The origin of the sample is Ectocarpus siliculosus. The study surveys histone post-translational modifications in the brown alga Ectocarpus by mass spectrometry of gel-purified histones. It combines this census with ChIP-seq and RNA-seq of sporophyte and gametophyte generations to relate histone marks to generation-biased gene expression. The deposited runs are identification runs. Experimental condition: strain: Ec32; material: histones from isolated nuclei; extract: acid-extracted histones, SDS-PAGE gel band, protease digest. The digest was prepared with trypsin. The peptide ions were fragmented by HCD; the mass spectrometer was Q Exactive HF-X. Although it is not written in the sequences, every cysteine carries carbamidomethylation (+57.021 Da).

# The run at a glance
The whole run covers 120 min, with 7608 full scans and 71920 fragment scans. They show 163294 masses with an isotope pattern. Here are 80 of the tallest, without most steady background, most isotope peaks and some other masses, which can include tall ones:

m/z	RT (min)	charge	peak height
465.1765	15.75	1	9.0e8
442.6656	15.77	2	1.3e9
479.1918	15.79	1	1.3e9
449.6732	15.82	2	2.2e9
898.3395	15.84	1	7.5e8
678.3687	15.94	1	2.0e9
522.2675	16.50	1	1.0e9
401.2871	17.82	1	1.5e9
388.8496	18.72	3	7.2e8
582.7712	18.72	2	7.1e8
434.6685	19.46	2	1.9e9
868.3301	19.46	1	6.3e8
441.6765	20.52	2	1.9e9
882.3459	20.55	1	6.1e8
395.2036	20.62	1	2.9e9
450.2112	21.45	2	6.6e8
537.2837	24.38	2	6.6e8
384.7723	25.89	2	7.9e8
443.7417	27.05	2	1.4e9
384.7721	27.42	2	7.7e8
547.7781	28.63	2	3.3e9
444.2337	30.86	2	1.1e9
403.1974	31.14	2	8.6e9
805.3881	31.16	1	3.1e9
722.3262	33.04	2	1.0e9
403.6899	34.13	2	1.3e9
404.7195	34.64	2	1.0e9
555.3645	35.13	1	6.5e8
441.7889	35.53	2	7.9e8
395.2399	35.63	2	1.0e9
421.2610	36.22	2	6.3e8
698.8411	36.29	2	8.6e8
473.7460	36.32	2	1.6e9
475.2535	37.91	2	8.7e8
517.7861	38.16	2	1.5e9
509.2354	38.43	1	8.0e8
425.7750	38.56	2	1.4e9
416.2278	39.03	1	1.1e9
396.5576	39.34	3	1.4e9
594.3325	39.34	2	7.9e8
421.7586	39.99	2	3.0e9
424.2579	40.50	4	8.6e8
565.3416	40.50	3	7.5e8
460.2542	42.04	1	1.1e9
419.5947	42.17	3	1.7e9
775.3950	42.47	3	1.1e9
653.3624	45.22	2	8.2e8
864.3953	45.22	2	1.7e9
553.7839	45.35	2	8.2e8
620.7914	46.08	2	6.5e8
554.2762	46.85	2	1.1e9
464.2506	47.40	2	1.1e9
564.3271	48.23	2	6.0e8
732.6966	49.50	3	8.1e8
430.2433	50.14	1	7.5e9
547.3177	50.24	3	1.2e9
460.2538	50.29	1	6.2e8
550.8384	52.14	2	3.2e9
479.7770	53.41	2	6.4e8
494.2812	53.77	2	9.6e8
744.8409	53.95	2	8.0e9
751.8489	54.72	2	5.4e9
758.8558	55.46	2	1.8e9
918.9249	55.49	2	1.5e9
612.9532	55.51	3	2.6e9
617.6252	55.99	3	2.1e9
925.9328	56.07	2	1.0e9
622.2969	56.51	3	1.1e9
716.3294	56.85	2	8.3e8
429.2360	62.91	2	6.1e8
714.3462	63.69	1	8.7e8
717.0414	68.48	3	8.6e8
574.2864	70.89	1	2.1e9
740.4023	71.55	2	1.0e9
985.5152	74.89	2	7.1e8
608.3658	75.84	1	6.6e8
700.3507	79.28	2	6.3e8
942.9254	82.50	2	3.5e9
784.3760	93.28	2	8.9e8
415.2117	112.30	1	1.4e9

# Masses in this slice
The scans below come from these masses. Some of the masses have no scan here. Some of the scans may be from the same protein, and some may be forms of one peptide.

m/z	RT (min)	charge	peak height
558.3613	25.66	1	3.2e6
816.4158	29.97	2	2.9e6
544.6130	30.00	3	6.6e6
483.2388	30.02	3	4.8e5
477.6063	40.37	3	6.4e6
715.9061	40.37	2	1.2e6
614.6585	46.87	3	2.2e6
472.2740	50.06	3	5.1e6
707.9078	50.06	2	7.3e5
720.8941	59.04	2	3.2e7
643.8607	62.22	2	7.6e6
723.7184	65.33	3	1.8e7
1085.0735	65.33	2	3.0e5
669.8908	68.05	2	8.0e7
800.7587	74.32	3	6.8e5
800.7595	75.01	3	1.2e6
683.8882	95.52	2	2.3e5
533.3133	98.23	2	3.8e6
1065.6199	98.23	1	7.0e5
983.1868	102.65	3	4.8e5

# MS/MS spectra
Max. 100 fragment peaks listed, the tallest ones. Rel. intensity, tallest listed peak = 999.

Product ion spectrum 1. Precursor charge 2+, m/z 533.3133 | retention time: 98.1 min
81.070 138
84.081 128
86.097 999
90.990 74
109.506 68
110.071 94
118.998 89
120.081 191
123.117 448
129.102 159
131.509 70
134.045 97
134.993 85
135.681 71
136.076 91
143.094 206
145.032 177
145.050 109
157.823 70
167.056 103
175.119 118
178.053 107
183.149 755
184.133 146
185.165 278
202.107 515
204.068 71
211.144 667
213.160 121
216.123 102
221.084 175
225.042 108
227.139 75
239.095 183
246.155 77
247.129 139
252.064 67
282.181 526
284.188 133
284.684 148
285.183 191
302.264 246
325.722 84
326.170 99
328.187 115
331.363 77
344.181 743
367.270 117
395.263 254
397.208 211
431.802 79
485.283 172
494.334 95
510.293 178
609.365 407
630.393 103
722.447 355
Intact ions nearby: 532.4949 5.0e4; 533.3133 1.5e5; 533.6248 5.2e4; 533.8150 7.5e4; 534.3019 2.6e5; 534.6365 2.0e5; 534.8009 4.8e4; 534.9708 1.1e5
Hits:
* VLDPLAIPID (0.99)
Source protein: ATP synthase subunit alpha, chloroplastic (atpA, D1J797)
Peak assignments: 86.10 = immonium L/I, 134.05 = y1, 185.17 = a2, 213.16 = b2, 247.13 = y2, 282.18 = int PLA, 326.17 = y3-H2O, 328.19 = b3, 344.18 = y3, 395.26 = int PLAI, 397.21 = int DPLA, 510.29 = y5-H2O, 609.37 = b6, 722.45 = b7

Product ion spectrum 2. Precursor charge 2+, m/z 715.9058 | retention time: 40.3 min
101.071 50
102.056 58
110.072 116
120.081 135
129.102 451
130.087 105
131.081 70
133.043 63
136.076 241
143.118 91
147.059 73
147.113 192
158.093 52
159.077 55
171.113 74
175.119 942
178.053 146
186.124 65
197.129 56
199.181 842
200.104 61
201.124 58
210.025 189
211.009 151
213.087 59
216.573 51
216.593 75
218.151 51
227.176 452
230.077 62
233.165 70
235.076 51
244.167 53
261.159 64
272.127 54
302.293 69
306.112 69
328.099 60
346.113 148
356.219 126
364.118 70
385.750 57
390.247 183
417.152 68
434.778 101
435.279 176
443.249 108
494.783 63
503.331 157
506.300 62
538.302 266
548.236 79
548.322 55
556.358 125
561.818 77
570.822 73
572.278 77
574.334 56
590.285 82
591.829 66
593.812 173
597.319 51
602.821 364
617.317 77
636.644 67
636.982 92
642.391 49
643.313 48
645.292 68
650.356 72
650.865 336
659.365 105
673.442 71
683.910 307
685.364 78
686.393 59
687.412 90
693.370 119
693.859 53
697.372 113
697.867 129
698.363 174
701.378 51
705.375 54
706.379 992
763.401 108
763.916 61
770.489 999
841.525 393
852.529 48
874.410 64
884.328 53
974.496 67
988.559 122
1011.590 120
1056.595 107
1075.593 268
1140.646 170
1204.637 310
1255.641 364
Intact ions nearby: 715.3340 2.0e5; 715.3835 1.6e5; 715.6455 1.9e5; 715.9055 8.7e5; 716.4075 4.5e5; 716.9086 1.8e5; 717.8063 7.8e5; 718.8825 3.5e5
Hits:
* LIESM(+15.99)APGIISRK (0.99)
Source protein: ATP synthase subunit alpha, chloroplastic (atpA, D1J797)
Peak assignments: 102.06 = immonium E, 129.10 = y1-H2O, 130.09 = y1-NH3, 147.11 = y1, 199.18 = a2, 227.18 = b2, 306.11 = int SM(+15.99)A, 356.22 = b3, 364.12 = int ESM(+15.99), 385.75 = y7++, 390.25 = y3, 443.25 = b4, 494.78 = y9++, 503.33 = y4, 506.30 = y10-CH4SO++, 538.30 = y10++, 570.82 = y11-CH4SO++, 572.28 = b5-H2O, 590.29 = b5, 593.81 = y11-H2O++, 602.82 = y11++, 643.31 = b6-H2O, 650.36 = y12-H2O++, 659.37 = y12++, 673.44 = y6, 683.91 = p-CH4SO++, 770.49 = y7, 841.53 = y8, 988.56 = y9, 1011.59 = y10-CH4SO, 1075.59 = y10, 1204.64 = y11

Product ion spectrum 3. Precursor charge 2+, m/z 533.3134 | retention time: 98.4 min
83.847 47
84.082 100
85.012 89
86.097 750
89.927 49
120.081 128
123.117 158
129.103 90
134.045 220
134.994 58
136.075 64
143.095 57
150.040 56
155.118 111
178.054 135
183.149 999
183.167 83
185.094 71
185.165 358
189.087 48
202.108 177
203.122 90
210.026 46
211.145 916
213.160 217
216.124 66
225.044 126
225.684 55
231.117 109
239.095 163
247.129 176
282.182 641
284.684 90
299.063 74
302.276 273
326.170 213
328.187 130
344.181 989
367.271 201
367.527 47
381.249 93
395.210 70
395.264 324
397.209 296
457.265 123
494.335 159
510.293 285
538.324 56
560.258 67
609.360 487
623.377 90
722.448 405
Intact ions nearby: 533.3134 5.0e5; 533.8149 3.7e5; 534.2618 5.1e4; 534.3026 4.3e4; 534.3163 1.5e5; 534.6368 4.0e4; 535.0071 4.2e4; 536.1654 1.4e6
Same precursor as scan 1 and at about the same time. Shared peaks include that scan's b2, b3, b6, b7, y1, y2 and y3.
Hits:
* VLDPLAIPID (0.99)
Source protein: ATP synthase subunit alpha, chloroplastic (atpA, D1J797)
Peak assignments: 86.10 = immonium L/I, 134.05 = y1, 183.15 = int PL-CO, 185.17 = a2, 211.15 = int PL, 213.16 = b2, 247.13 = y2, 282.18 = int PLA, 326.17 = y3-H2O, 328.19 = b3, 344.18 = y3, 395.26 = int PLAI, 397.21 = int DPLA, 457.27 = y4, 510.29 = y5-H2O, 538.32 = b5, 609.36 = b6, 623.38 = y6-H2O, 722.45 = b7

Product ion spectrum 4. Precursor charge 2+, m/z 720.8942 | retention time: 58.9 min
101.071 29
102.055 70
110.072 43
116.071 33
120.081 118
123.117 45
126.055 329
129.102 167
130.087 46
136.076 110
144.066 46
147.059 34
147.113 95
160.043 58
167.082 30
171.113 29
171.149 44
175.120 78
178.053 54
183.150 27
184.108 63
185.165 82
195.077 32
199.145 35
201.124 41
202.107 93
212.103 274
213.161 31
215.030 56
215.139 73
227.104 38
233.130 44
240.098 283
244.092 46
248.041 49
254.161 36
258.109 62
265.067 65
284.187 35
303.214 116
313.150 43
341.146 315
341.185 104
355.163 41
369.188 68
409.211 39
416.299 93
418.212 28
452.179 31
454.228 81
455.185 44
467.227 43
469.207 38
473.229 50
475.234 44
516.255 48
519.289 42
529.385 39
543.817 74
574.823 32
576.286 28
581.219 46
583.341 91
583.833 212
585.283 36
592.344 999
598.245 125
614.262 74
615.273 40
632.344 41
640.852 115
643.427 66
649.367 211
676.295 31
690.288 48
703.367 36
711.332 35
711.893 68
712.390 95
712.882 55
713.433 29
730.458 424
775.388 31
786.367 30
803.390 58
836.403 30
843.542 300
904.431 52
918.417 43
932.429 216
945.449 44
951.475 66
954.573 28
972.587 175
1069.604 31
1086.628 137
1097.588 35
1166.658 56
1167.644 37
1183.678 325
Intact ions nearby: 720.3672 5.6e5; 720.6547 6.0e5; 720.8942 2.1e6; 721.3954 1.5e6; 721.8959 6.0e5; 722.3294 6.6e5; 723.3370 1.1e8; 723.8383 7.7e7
Hits:
* (+42.01)-TNPNEISNIIRK (0.99)
Source protein: ATP synthase subunit alpha, chloroplastic (atpA, D1J797)
Peak assignments: 102.06 = immonium E, 116.07 = a1, 129.10 = y1-H2O, 130.09 = y1-NH3, 144.07 = b1, 147.11 = y1, 184.11 = int NP-CO, 201.12 = int IS, 212.10 = int NP, 240.10 = b2-H2O, 244.09 = int NE, 258.11 = b2, 303.21 = y2, 341.15 = int PNE, 355.16 = b3, 416.30 = y3, 452.18 = b4-NH3, 454.23 = int PNEI, 469.21 = b4, 529.39 = y4, 543.82 = y9++, 581.22 = b5-NH3, 583.34 = y10-H2O++, 583.83 = y10-NH3++, 592.34 = y10++, 598.25 = b5, 640.85 = y11-NH3++, 643.43 = y5, 649.37 = y11++, 711.33 = b6, 711.89 = p-H2O++, 712.39 = p-H2O++ isotope, 713.43 = y6-NH3, 730.46 = y6, 843.54 = y7, 954.57 = y8-H2O, 972.59 = y8, 1069.60 = y9-NH3, 1086.63 = y9, 1166.66 = y10-NH3, 1183.68 = y10

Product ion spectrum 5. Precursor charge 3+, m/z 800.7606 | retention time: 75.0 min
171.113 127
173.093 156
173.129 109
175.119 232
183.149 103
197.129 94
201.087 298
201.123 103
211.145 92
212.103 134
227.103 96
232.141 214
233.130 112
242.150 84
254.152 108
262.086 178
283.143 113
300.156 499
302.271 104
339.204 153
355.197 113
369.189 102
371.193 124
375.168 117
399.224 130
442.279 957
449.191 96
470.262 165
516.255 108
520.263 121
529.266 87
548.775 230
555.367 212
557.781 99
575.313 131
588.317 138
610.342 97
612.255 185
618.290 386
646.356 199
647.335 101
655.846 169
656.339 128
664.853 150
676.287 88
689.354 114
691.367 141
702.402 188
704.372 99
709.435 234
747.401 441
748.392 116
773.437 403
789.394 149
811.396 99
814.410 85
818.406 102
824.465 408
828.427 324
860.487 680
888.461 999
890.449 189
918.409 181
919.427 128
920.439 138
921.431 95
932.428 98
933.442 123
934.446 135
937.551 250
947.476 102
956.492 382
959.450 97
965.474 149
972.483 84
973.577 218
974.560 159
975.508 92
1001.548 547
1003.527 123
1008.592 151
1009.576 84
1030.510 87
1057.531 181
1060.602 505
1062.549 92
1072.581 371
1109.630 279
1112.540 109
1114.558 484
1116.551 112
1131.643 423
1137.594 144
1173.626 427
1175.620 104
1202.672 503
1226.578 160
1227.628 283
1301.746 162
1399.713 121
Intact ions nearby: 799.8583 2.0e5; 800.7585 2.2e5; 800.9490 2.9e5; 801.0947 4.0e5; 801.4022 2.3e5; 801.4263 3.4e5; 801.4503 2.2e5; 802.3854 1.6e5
Hits:
* K(+14.02)SVCEPLQTGITAIDAM(+15.99)IPIGR (0.99)
Source protein: ATP synthase subunit alpha, chloroplastic (atpA, D1J797)
Peak assignments: 171.11 = int GI, 173.09 = int TA, 175.12 = y1, 183.15 = int PL-CO, 211.15 = int PL, 227.10 = int EP, 232.14 = y2, 242.15 = int LQ, 339.20 = int PLQ, 371.19 = int AIDA, 442.28 = y4, 520.26 = b9-H2O++, 529.27 = b9++, 548.78 = b10-H2O++, 555.37 = y5, 557.78 = b10++, 618.29 = b5, 655.85 = b12-H2O++, 656.34 = b12-NH3++, 664.85 = b12++, 691.37 = b13-H2O++, 702.40 = y6, 709.44 = y7-CH4SO, 748.39 = b14-NH3++, 773.44 = y7, 811.40 = b7-NH3, 814.41 = b15++, 824.47 = y8-CH4SO, 828.43 = b7, 888.46 = y8, 937.55 = y9-CH4SO, 956.49 = b8, 1001.55 = y9, 1057.53 = b9, 1072.58 = y10, 1109.63 = y11-CH4SO, 1114.56 = b10, 1173.63 = y11, 1227.63 = b11, 1399.71 = b13
Probably mixed in: AEVVAASILTASEIAR [z=2] - 201.09 = b2, 300.16 = b3, 399.22 = b4, 470.26 = b5, 575.31 = y5, 646.36 = y6, 747.40 = y7, 860.49 = y8, 1060.60 = y10, 1131.64 = y11, 1202.67 = y12, 1301.75 = y13

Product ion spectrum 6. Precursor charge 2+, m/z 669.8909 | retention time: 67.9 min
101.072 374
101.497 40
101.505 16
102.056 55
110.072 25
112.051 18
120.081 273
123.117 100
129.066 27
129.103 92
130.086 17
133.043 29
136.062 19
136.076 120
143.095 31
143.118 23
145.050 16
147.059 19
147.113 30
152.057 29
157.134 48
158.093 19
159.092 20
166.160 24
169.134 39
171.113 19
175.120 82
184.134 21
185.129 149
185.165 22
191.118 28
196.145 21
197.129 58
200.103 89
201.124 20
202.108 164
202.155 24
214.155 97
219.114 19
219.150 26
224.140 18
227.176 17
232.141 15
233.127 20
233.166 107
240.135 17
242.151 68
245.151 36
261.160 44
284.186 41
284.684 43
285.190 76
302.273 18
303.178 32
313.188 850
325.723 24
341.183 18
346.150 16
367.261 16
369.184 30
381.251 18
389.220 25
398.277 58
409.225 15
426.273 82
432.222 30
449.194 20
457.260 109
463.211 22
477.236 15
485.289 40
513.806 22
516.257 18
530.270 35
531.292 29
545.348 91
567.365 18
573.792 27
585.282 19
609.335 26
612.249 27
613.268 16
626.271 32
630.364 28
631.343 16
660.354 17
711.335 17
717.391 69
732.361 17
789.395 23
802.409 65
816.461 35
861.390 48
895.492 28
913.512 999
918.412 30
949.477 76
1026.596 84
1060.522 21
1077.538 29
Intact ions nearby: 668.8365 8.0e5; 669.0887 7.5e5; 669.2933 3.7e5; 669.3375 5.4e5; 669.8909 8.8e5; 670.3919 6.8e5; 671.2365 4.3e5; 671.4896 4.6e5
Hits:
* IAQIPVGDSLLGR (0.99)
Source protein: ATP synthase subunit alpha, chloroplastic (atpA, D1J797)
Peak assignments: 101.07 = immonium Q, 143.12 = int LG-CO, 157.13 = a2, 158.09 = y1-NH3, 169.13 = int PV-CO, 171.11 = int LG, 175.12 = y1, 185.13 = b2, 197.13 = int PV, 200.10 = int AQ, 201.12 = int SL, 214.16 = int QI-CO, 227.18 = int LL, 232.14 = y2, 242.15 = int QI, 285.19 = a3, 313.19 = b3, 398.28 = a4, 426.27 = b4, 457.26 = y9++, 513.81 = y10++, 545.35 = y5, 717.39 = y7, 816.46 = y8, 913.51 = y9, 1026.60 = y10
Probably mixed in: FLQFGDVVEQR [z=2] - 261.16 = b2, 303.18 = y2, 389.22 = b3, 432.22 = y3, 531.29 = y4, 630.36 = y5, 802.41 = y7, 949.48 = y8, 1077.54 = y9

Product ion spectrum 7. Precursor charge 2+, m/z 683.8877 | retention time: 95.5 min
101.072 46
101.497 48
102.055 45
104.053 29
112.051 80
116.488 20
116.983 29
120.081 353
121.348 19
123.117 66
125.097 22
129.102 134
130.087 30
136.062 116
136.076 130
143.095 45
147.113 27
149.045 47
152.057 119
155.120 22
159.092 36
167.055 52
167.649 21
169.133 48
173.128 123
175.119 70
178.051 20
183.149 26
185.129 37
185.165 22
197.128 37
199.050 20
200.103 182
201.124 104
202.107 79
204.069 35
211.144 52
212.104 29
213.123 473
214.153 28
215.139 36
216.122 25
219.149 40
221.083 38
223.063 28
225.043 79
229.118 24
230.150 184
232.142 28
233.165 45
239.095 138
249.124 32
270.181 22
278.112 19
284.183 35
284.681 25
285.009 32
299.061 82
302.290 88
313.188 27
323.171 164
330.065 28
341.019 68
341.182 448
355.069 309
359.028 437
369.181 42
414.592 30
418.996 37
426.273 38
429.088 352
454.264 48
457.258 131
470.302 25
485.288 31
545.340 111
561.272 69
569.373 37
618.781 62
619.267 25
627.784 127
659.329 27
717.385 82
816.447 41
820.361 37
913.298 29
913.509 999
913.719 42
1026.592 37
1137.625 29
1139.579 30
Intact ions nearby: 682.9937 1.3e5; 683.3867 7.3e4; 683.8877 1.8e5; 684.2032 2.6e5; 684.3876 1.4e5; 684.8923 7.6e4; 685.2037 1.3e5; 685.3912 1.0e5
Against scan 6, this peptide measures about 27.99 Da heavier. Shared peaks include scan 6's y1, y2, y5, y7, y9, y9++ and y10. Moved by the same mass: scan 6's b2 to 213.12, b3 to 341.18, b4 to 454.26.
Hits:
* (+27.99)-IAQIPVGDSLLGR (0.80)
* none of these (0.20)
Source protein: ATP synthase subunit alpha, chloroplastic (atpA, D1J797), if the peptide is right
Peak assignments: 101.07 = immonium Q, 175.12 = y1, 185.13 = a2, 213.12 = b2, 232.14 = y2, 313.19 = a3, 323.17 = b3-H2O, 341.18 = b3, 426.27 = a4, 454.26 = b4, 457.26 = y9++, 545.34 = y5, 717.39 = y7, 913.51 = y9, 1026.59 = y10, 1137.63 = y11-NH3

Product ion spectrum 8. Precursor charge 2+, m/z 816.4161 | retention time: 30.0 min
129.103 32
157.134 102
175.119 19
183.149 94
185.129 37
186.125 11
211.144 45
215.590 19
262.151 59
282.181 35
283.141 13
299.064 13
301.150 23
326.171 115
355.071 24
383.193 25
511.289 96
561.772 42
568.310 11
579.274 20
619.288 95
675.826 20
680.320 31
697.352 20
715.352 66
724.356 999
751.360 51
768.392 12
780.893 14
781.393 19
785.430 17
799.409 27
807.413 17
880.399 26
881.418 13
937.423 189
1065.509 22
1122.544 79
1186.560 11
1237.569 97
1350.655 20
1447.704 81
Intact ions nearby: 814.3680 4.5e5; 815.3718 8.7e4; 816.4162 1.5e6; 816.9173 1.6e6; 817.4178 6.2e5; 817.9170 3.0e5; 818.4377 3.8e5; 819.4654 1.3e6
Hits:
* AIPIDGKGEATSTESR (0.99)
Source protein: ATP synthase subunit alpha, chloroplastic (atpA, D1J797)
Peak assignments: 157.13 = a2, 175.12 = y1, 183.15 = int IP-CO, 185.13 = b2, 186.13 = int GK, 211.14 = int IP, 262.15 = y2, 282.18 = b3, 301.15 = int DGK, 326.17 = int PID, 383.19 = int PIDG, 511.29 = int PIDGK, 561.77 = y11++, 568.31 = int PIDGKG, 579.27 = y5, 619.29 = y12++, 675.83 = y13++, 680.32 = y6, 715.35 = y14-H2O++, 724.36 = y14++, 751.36 = y7, 780.89 = y15++, 781.39 = y15++ isotope, 807.41 = p-H2O++, 880.40 = y8, 937.42 = y9, 1065.51 = y10, 1122.54 = y11, 1237.57 = y12, 1350.66 = y13, 1447.70 = y14

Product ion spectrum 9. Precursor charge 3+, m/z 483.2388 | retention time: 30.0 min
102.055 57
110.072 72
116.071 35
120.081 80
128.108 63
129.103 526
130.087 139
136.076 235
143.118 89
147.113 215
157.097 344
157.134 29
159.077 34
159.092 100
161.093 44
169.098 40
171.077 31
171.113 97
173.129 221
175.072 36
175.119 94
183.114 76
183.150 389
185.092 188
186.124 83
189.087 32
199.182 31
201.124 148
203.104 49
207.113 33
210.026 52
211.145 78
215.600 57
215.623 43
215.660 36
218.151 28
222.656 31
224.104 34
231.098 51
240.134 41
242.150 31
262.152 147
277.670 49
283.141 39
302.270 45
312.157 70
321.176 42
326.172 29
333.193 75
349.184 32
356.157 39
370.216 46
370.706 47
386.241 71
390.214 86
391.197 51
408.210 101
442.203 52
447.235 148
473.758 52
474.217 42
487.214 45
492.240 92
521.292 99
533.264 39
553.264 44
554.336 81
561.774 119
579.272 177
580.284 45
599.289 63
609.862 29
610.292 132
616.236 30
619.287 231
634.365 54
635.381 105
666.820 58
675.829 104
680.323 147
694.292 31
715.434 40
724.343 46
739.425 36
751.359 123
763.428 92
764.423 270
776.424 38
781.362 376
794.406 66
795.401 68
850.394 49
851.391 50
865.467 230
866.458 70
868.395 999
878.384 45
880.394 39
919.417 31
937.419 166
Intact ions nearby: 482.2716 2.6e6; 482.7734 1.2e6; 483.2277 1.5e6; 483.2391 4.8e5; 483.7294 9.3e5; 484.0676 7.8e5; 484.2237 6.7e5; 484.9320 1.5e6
Against scan 8, this peptide measures about 184.12 Da lighter. Shared peaks include scan 8's y5, y6, y7, y8, y9, y11++, y12++ and y13++.
Hits:
* PIDGKGEATSTESR (0.99)
Source protein: ATP synthase subunit alpha, chloroplastic (atpA, D1J797)
Peak assignments: 102.06 = immonium E, 175.12 = y1, 183.15 = a2, 211.15 = b2, 262.15 = y2, 326.17 = b3, 349.18 = b7++, 391.20 = y3, 492.24 = y4, 533.26 = y10++, 553.26 = y11-NH3++, 561.77 = y11++, 579.27 = y5, 619.29 = y12++, 666.82 = y13-H2O++, 675.83 = y13++, 680.32 = y6, 751.36 = y7, 880.39 = y8, 919.42 = y9-H2O, 937.42 = y9

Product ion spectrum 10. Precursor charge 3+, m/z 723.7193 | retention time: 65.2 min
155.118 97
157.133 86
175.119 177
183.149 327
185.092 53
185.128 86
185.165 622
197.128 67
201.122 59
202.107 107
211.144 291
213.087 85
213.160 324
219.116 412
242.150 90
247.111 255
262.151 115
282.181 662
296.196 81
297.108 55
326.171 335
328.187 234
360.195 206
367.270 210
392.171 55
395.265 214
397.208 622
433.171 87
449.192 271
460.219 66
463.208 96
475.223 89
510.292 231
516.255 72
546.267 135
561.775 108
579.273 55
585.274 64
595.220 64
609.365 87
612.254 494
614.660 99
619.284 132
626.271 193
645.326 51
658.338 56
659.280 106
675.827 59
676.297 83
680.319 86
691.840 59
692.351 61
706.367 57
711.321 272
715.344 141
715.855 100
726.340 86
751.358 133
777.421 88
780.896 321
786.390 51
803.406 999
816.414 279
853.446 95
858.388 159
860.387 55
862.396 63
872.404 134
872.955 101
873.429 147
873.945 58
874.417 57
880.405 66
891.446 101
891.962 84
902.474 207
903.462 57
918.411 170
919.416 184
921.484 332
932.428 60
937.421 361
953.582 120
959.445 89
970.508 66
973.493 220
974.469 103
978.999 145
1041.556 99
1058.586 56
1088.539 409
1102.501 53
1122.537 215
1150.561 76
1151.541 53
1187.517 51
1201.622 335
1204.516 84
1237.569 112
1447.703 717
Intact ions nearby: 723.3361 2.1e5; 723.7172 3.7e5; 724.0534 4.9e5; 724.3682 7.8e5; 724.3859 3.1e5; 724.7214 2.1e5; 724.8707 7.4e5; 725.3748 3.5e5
Against scan 8, this peptide measures about 537.32 Da heavier. Recurring here: that scan's y9, y11, y11++, y12, y12++, y13++, y14 and y15++.
Hits:
* VLDPLAIPIDGKGEATSTESR (0.99)
Source protein: ATP synthase subunit alpha, chloroplastic (atpA, D1J797)
Peak assignments: 175.12 = y1, 185.17 = a2, 213.16 = b2, 262.15 = y2, 282.18 = int PLA, 326.17 = int LDP, 328.19 = b3, 395.27 = int PLAI, 397.21 = int DPLA, 561.78 = y11++, 579.27 = y5, 609.37 = b6, 614.66 = y18+++, 619.28 = y12++, 675.83 = y13++, 680.32 = y6, 715.34 = y14-H2O++, 751.36 = y7, 780.90 = y15++, 816.41 = y16++, 862.40 = y8-H2O, 872.96 = y17++, 880.41 = y8, 919.42 = y9-H2O, 921.48 = y18++, 937.42 = y9, 979.00 = y19++, 1122.54 = y11, 1237.57 = y12, 1447.70 = y14
Probably mixed in: M(+15.99)VIDAVPSVDMVR [z=2] - 247.11 = b2, 360.20 = b3, 475.22 = b4, 645.33 = b6, 803.41 = y7, 902.47 = y8, 1088.54 = y10, 1201.62 = y11

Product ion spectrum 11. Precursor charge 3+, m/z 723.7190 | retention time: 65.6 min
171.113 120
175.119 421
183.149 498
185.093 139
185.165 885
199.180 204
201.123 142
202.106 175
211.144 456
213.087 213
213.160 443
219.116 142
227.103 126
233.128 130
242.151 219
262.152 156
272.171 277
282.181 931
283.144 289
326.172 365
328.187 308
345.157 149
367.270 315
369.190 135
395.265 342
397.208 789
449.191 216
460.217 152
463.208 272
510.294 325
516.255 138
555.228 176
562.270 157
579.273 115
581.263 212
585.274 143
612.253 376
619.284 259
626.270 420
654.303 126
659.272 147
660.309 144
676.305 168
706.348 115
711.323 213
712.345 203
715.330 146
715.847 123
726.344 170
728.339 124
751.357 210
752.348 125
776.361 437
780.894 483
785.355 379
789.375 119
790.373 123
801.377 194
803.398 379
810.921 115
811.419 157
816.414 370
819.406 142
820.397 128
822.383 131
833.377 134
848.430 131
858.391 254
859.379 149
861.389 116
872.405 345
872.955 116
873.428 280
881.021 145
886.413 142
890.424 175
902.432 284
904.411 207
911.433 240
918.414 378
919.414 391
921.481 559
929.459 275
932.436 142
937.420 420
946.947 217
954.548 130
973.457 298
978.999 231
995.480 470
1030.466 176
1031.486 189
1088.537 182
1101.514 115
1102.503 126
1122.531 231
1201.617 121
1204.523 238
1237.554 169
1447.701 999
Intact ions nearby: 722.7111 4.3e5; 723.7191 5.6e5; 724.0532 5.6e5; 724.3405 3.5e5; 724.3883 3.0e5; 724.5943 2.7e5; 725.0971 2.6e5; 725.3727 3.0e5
The same precursor as scan 10 and at about the same time. The peaks in common include that scan's y12, y12++, y14, y15++, y16++, y17++, y18++ and y19++.
Hits:
* VLDPLAIPIDGKGEATSTESR (0.99)
Source protein: ATP synthase subunit alpha, chloroplastic (atpA, D1J797)
Peak assignments: 175.12 = y1, 185.17 = a2, 213.16 = b2, 262.15 = y2, 282.18 = int PLA, 326.17 = int LDP, 328.19 = b3, 395.27 = int PLAI, 397.21 = int DPLA, 579.27 = y5, 619.28 = y12++, 715.85 = y14-NH3++, 751.36 = y7, 780.89 = y15++, 816.41 = y16++, 872.96 = y17++, 919.41 = y9-H2O, 921.48 = y18++, 937.42 = y9, 979.00 = y19++, 1122.53 = y11, 1237.55 = y12, 1447.70 = y14

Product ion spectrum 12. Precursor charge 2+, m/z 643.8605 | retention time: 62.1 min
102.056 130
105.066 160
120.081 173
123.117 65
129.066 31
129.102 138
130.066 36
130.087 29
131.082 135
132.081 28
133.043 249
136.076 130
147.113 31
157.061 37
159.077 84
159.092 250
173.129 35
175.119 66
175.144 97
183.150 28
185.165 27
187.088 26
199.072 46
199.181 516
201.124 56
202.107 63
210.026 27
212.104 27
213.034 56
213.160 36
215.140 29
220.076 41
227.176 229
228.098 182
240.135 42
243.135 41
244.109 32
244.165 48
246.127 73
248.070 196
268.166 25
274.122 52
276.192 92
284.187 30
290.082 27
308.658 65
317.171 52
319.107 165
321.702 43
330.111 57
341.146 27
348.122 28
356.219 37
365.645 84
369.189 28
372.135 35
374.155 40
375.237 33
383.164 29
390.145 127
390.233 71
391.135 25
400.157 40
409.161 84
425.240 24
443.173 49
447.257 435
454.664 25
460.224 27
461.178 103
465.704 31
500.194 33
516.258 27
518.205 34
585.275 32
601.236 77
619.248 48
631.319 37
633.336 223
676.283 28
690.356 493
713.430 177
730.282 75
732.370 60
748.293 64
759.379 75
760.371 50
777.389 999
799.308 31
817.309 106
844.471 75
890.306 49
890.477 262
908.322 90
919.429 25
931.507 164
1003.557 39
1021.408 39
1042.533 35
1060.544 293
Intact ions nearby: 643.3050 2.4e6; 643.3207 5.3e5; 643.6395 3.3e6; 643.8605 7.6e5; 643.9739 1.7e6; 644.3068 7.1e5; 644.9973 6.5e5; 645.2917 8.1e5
Compared with scan 2, this peptide measures about 144.09 Da lighter. Shared peaks include that scan's b2 and b3. Shifted by that mass: scan 2's y9 to 844.47 (y8 here), y10 to 931.51 (y9 here), y11 to 1060.54 (y10 here).
Hits:
* LIESMAPGIISR (0.99)
Source protein: ATP synthase subunit alpha, chloroplastic (atpA, D1J797)
Peak assignments: 102.06 = immonium E, 175.12 = y1, 199.18 = a2, 227.18 = b2, 321.70 = y6++, 356.22 = b3, 375.24 = y3, 425.24 = b4-H2O, 713.43 = y7, 844.47 = y8, 931.51 = y9, 1042.53 = y10-H2O, 1060.54 = y10

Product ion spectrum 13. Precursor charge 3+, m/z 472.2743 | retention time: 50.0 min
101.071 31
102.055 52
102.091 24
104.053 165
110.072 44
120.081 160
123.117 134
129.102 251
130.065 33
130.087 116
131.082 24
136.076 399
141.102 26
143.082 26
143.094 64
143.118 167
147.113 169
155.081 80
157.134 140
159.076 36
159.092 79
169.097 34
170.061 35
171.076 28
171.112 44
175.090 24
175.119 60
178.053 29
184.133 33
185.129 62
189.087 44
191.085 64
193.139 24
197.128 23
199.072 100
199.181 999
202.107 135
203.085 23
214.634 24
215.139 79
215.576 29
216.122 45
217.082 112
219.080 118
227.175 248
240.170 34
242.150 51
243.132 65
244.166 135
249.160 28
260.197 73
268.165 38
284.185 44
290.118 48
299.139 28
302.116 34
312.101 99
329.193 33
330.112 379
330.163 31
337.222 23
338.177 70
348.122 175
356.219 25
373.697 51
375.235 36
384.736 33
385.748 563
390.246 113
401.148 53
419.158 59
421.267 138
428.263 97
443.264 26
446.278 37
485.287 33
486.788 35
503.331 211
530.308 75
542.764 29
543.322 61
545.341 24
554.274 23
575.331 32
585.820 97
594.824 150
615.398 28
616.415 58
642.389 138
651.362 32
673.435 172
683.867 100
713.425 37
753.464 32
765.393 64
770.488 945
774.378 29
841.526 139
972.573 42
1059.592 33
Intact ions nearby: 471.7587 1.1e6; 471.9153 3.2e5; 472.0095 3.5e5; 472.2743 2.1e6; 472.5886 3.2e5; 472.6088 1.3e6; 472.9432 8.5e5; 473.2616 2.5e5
Relative to scan 2, this peptide measures about 16.00 Da lighter. The peaks in common include that scan's b3, y1, y3, y4, y6, y7, y7++ and y8. Moved by the same mass, divided by the ion's charge: scan 2's y9 to 972.57, y9++ to 486.79, y10 to 1059.59, y10++ to 530.31, y11++ to 594.82.
Hits:
* LIESMAPGIISRK (0.99)
Source protein: ATP synthase subunit alpha, chloroplastic (atpA, D1J797)
Peak assignments: 102.06 = immonium E, 104.05 = immonium M, 129.10 = y1-H2O, 130.09 = y1-NH3, 141.10 = int AP-CO, 143.12 = int GI-CO, 147.11 = y1, 155.08 = int PG, 169.10 = int AP, 171.11 = int GI, 175.09 = int MA-CO, 189.09 = int ES-CO, 191.09 = int SM-CO, 199.07 = int ES-H2O, 199.18 = a2, 203.09 = int MA, 215.14 = int IE-CO, 217.08 = int ES, 219.08 = int SM, 227.18 = b2, 243.13 = int IE, 268.17 = int PGI, 290.12 = int SMA, 330.11 = int ESM-H2O, 330.16 = int IES, 337.22 = y6++, 348.12 = int ESM, 356.22 = b3, 385.75 = y7++, 390.25 = y3, 419.16 = int ESMA, 421.27 = y8++, 486.79 = y9++, 503.33 = y4, 530.31 = y10++, 585.82 = y11-H2O++, 594.82 = y11++, 616.42 = y5, 651.36 = y12++, 673.44 = y6, 753.46 = y7-NH3, 770.49 = y7, 841.53 = y8, 972.57 = y9, 1059.59 = y10

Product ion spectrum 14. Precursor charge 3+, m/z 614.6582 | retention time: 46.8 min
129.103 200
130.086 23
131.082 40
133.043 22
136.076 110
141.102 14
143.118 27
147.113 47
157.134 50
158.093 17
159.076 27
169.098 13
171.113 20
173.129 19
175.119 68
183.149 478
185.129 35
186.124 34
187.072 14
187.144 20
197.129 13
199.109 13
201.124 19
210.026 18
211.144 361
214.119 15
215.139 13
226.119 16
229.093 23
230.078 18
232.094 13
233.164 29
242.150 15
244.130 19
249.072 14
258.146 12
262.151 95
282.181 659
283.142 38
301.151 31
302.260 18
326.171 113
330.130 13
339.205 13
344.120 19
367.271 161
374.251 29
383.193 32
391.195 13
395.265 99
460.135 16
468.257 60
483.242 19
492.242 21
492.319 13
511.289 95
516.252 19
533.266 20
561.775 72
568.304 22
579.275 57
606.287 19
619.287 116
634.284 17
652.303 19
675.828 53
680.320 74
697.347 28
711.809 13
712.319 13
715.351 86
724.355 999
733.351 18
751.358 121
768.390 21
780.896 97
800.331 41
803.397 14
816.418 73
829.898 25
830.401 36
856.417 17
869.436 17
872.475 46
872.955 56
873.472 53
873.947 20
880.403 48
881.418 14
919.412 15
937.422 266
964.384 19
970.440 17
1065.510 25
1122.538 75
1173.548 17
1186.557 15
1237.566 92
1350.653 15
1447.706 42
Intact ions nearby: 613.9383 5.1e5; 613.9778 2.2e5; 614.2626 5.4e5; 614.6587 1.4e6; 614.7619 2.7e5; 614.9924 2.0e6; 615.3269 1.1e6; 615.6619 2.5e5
Compared with scan 8, the neutral mass is about 210.14 Da heavier. Shared peaks include that scan's y11++, y12, y12++, y13, y13++, y14, y14++ and y15++. Shifted by that mass: scan 8's b2 to 395.27 (b4 here), b3 to 492.32 (b5 here).
Hits:
* PLAIPIDGKGEATSTESR (0.99)
Source protein: ATP synthase subunit alpha, chloroplastic (atpA, D1J797)
Peak assignments: 157.13 = int LA-CO, 158.09 = y1-NH3, 159.08 = int GE-CO, 175.12 = y1, 183.15 = a2, 185.13 = int LA, 186.12 = int GK, 187.07 = int GE, 211.14 = b2, 262.15 = y2, 282.18 = b3, 301.15 = int DGK, 326.17 = int PID, 367.27 = a4, 383.19 = int PIDG, 391.20 = y3, 395.27 = b4, 492.24 = y4, 492.32 = b5, 511.29 = int PIDGK, 533.27 = y10++, 561.78 = y11++, 579.28 = y5, 619.29 = y12++, 675.83 = y13++, 680.32 = y6, 715.35 = y14-H2O++, 724.36 = y14++, 733.35 = y7-H2O, 751.36 = y7, 780.90 = y15++, 816.42 = y16++, 872.96 = y17++, 880.40 = y8, 919.41 = y9-H2O, 937.42 = y9, 1065.51 = y10, 1122.54 = y11, 1237.57 = y12, 1350.65 = y13, 1447.71 = y14

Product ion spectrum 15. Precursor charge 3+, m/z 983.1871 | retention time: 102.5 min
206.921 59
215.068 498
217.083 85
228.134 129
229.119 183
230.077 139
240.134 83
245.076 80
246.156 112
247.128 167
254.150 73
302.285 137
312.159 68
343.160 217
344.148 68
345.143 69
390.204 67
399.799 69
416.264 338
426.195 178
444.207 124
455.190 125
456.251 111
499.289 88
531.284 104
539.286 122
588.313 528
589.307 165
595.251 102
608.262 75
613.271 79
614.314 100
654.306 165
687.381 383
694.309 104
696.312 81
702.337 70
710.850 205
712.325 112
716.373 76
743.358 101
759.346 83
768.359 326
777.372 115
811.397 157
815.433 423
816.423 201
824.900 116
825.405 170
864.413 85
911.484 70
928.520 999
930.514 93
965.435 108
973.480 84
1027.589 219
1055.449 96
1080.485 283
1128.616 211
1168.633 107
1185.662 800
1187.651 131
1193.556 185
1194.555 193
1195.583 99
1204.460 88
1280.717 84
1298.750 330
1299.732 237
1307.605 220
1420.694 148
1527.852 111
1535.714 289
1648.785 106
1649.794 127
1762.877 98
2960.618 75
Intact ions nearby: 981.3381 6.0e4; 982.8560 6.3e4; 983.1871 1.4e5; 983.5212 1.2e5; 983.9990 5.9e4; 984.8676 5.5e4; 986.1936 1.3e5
Hits:
* KQIEDYSTDLNIDIIGTVLQVGDGIAR via the M+1 peak (0.99)
Source protein: ATP synthase subunit alpha, chloroplastic (atpA, D1J797)
Peak assignments: 217.08 = int TD, 228.13 = int LN, 229.12 = int DL, 230.08 = int GDG, 240.13 = b2-NH3, 245.08 = int ED, 246.16 = y2, 343.16 = int DLN, 416.26 = y4, 444.21 = int TDLN, 456.25 = y9-NH3++, 499.29 = b4, 531.28 = y5, 588.31 = y6, 614.31 = b5, 654.31 = b11++, 687.38 = y7, 702.34 = b12-NH3++, 710.85 = b12++, 759.35 = b13-H2O++, 768.36 = b13++, 777.37 = b6, 815.43 = y8, 824.90 = b14++, 825.41 = b14++ isotope, 864.41 = b7, 911.48 = y9-NH3, 928.52 = y9, 1027.59 = y10, 1080.49 = b9, 1128.62 = y11, 1168.63 = y12-NH3, 1185.66 = y12, 1193.56 = b10, 1194.56 = b10 isotope, 1280.72 = y13-H2O, 1298.75 = y13, 1307.61 = b11, 1420.69 = b12, 1535.71 = b13, 1648.79 = b14, 1649.79 = b14 isotope

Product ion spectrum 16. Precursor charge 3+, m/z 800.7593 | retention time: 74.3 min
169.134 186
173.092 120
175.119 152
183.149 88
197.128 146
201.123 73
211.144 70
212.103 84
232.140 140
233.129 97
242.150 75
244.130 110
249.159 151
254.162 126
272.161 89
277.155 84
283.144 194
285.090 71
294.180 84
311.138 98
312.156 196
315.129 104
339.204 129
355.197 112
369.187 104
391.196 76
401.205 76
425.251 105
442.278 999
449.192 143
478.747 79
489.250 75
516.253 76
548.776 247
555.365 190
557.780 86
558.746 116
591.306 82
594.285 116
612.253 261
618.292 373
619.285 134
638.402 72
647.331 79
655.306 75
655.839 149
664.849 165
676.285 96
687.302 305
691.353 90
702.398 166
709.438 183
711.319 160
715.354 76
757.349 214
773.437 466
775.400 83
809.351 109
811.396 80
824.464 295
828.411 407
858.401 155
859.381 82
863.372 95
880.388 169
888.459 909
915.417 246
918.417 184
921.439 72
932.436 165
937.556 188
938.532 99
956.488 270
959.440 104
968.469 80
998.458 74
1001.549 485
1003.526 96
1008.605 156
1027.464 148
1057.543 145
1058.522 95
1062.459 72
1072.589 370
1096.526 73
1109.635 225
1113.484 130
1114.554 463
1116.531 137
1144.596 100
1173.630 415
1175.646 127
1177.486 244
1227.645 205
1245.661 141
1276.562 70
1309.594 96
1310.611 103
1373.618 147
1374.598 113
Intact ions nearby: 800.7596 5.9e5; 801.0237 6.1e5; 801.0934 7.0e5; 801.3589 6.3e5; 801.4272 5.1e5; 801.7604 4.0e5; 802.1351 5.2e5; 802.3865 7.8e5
The same precursor as scan 5. Recurring here: that scan's y4, y5, y6, y7, y8, y9, y10 and y11.
Hits:
* K(+14.02)SVCEPLQTGITAIDAM(+15.99)IPIGR (0.99)
Source protein: ATP synthase subunit alpha, chloroplastic (atpA, D1J797)
Peak assignments: 173.09 = int TA, 175.12 = y1, 183.15 = int PL-CO, 211.14 = int PL, 232.14 = y2, 242.15 = int LQ, 272.16 = int TGI, 339.20 = int PLQ, 401.21 = int TAID, 425.25 = y4-NH3, 442.28 = y4, 478.75 = b8++, 489.25 = b4, 548.78 = b10-H2O++, 555.37 = y5, 557.78 = b10++, 618.29 = b5, 638.40 = y6-CH4SO, 655.84 = b12-H2O++, 664.85 = b12++, 691.35 = b13-H2O++, 702.40 = y6, 709.44 = y7-CH4SO, 715.35 = b6, 773.44 = y7, 811.40 = b7-NH3, 824.46 = y8-CH4SO, 888.46 = y8, 956.49 = b8, 1001.55 = y9, 1057.54 = b9, 1072.59 = y10, 1109.64 = y11-CH4SO, 1114.55 = b10, 1173.63 = y11, 1227.65 = b11

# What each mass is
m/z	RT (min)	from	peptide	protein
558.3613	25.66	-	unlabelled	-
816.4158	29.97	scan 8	AIPIDGKGEATSTESR	atpA
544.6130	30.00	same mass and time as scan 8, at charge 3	AIPIDGKGEATSTESR	atpA
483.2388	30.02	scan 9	PIDGKGEATSTESR	atpA
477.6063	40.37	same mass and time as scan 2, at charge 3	LIESM(+15.99)APGIISRK	atpA
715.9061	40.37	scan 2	LIESM(+15.99)APGIISRK	atpA
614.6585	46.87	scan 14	PLAIPIDGKGEATSTESR	atpA
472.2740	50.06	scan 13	LIESMAPGIISRK	atpA
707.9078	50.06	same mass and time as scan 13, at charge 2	LIESMAPGIISRK	atpA
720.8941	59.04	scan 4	(+42.01)-TNPNEISNIIRK	atpA
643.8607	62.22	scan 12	LIESMAPGIISR	atpA
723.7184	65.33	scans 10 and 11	VLDPLAIPIDGKGEATSTESR	atpA
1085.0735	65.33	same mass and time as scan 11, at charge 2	VLDPLAIPIDGKGEATSTESR	atpA
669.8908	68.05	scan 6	IAQIPVGDSLLGR	atpA
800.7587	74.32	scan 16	K(+14.02)SVCEPLQTGITAIDAM(+15.99)IPIGR	atpA
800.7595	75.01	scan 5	K(+14.02)SVCEPLQTGITAIDAM(+15.99)IPIGR	atpA
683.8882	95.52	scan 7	(+27.99)-IAQIPVGDSLLGR (uncertain)	atpA, if the peptide is right
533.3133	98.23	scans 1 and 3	VLDPLAIPID	atpA
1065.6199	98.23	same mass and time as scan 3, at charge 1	VLDPLAIPID	atpA
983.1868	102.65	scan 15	KQIEDYSTDLNIDIIGTVLQVGDGIAR via the M+1 peak	atpA

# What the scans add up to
- Scans 1, 2, 3, 4, 5, 6, 8, 9, 10, 11, 12, 13, 14, 15 and 16: 11 peptides of ATP synthase subunit alpha, chloroplastic (atpA, D1J797). These scans cover residues 2-39 and 93-160 of its 501 residues. Scan 7 may belong here too.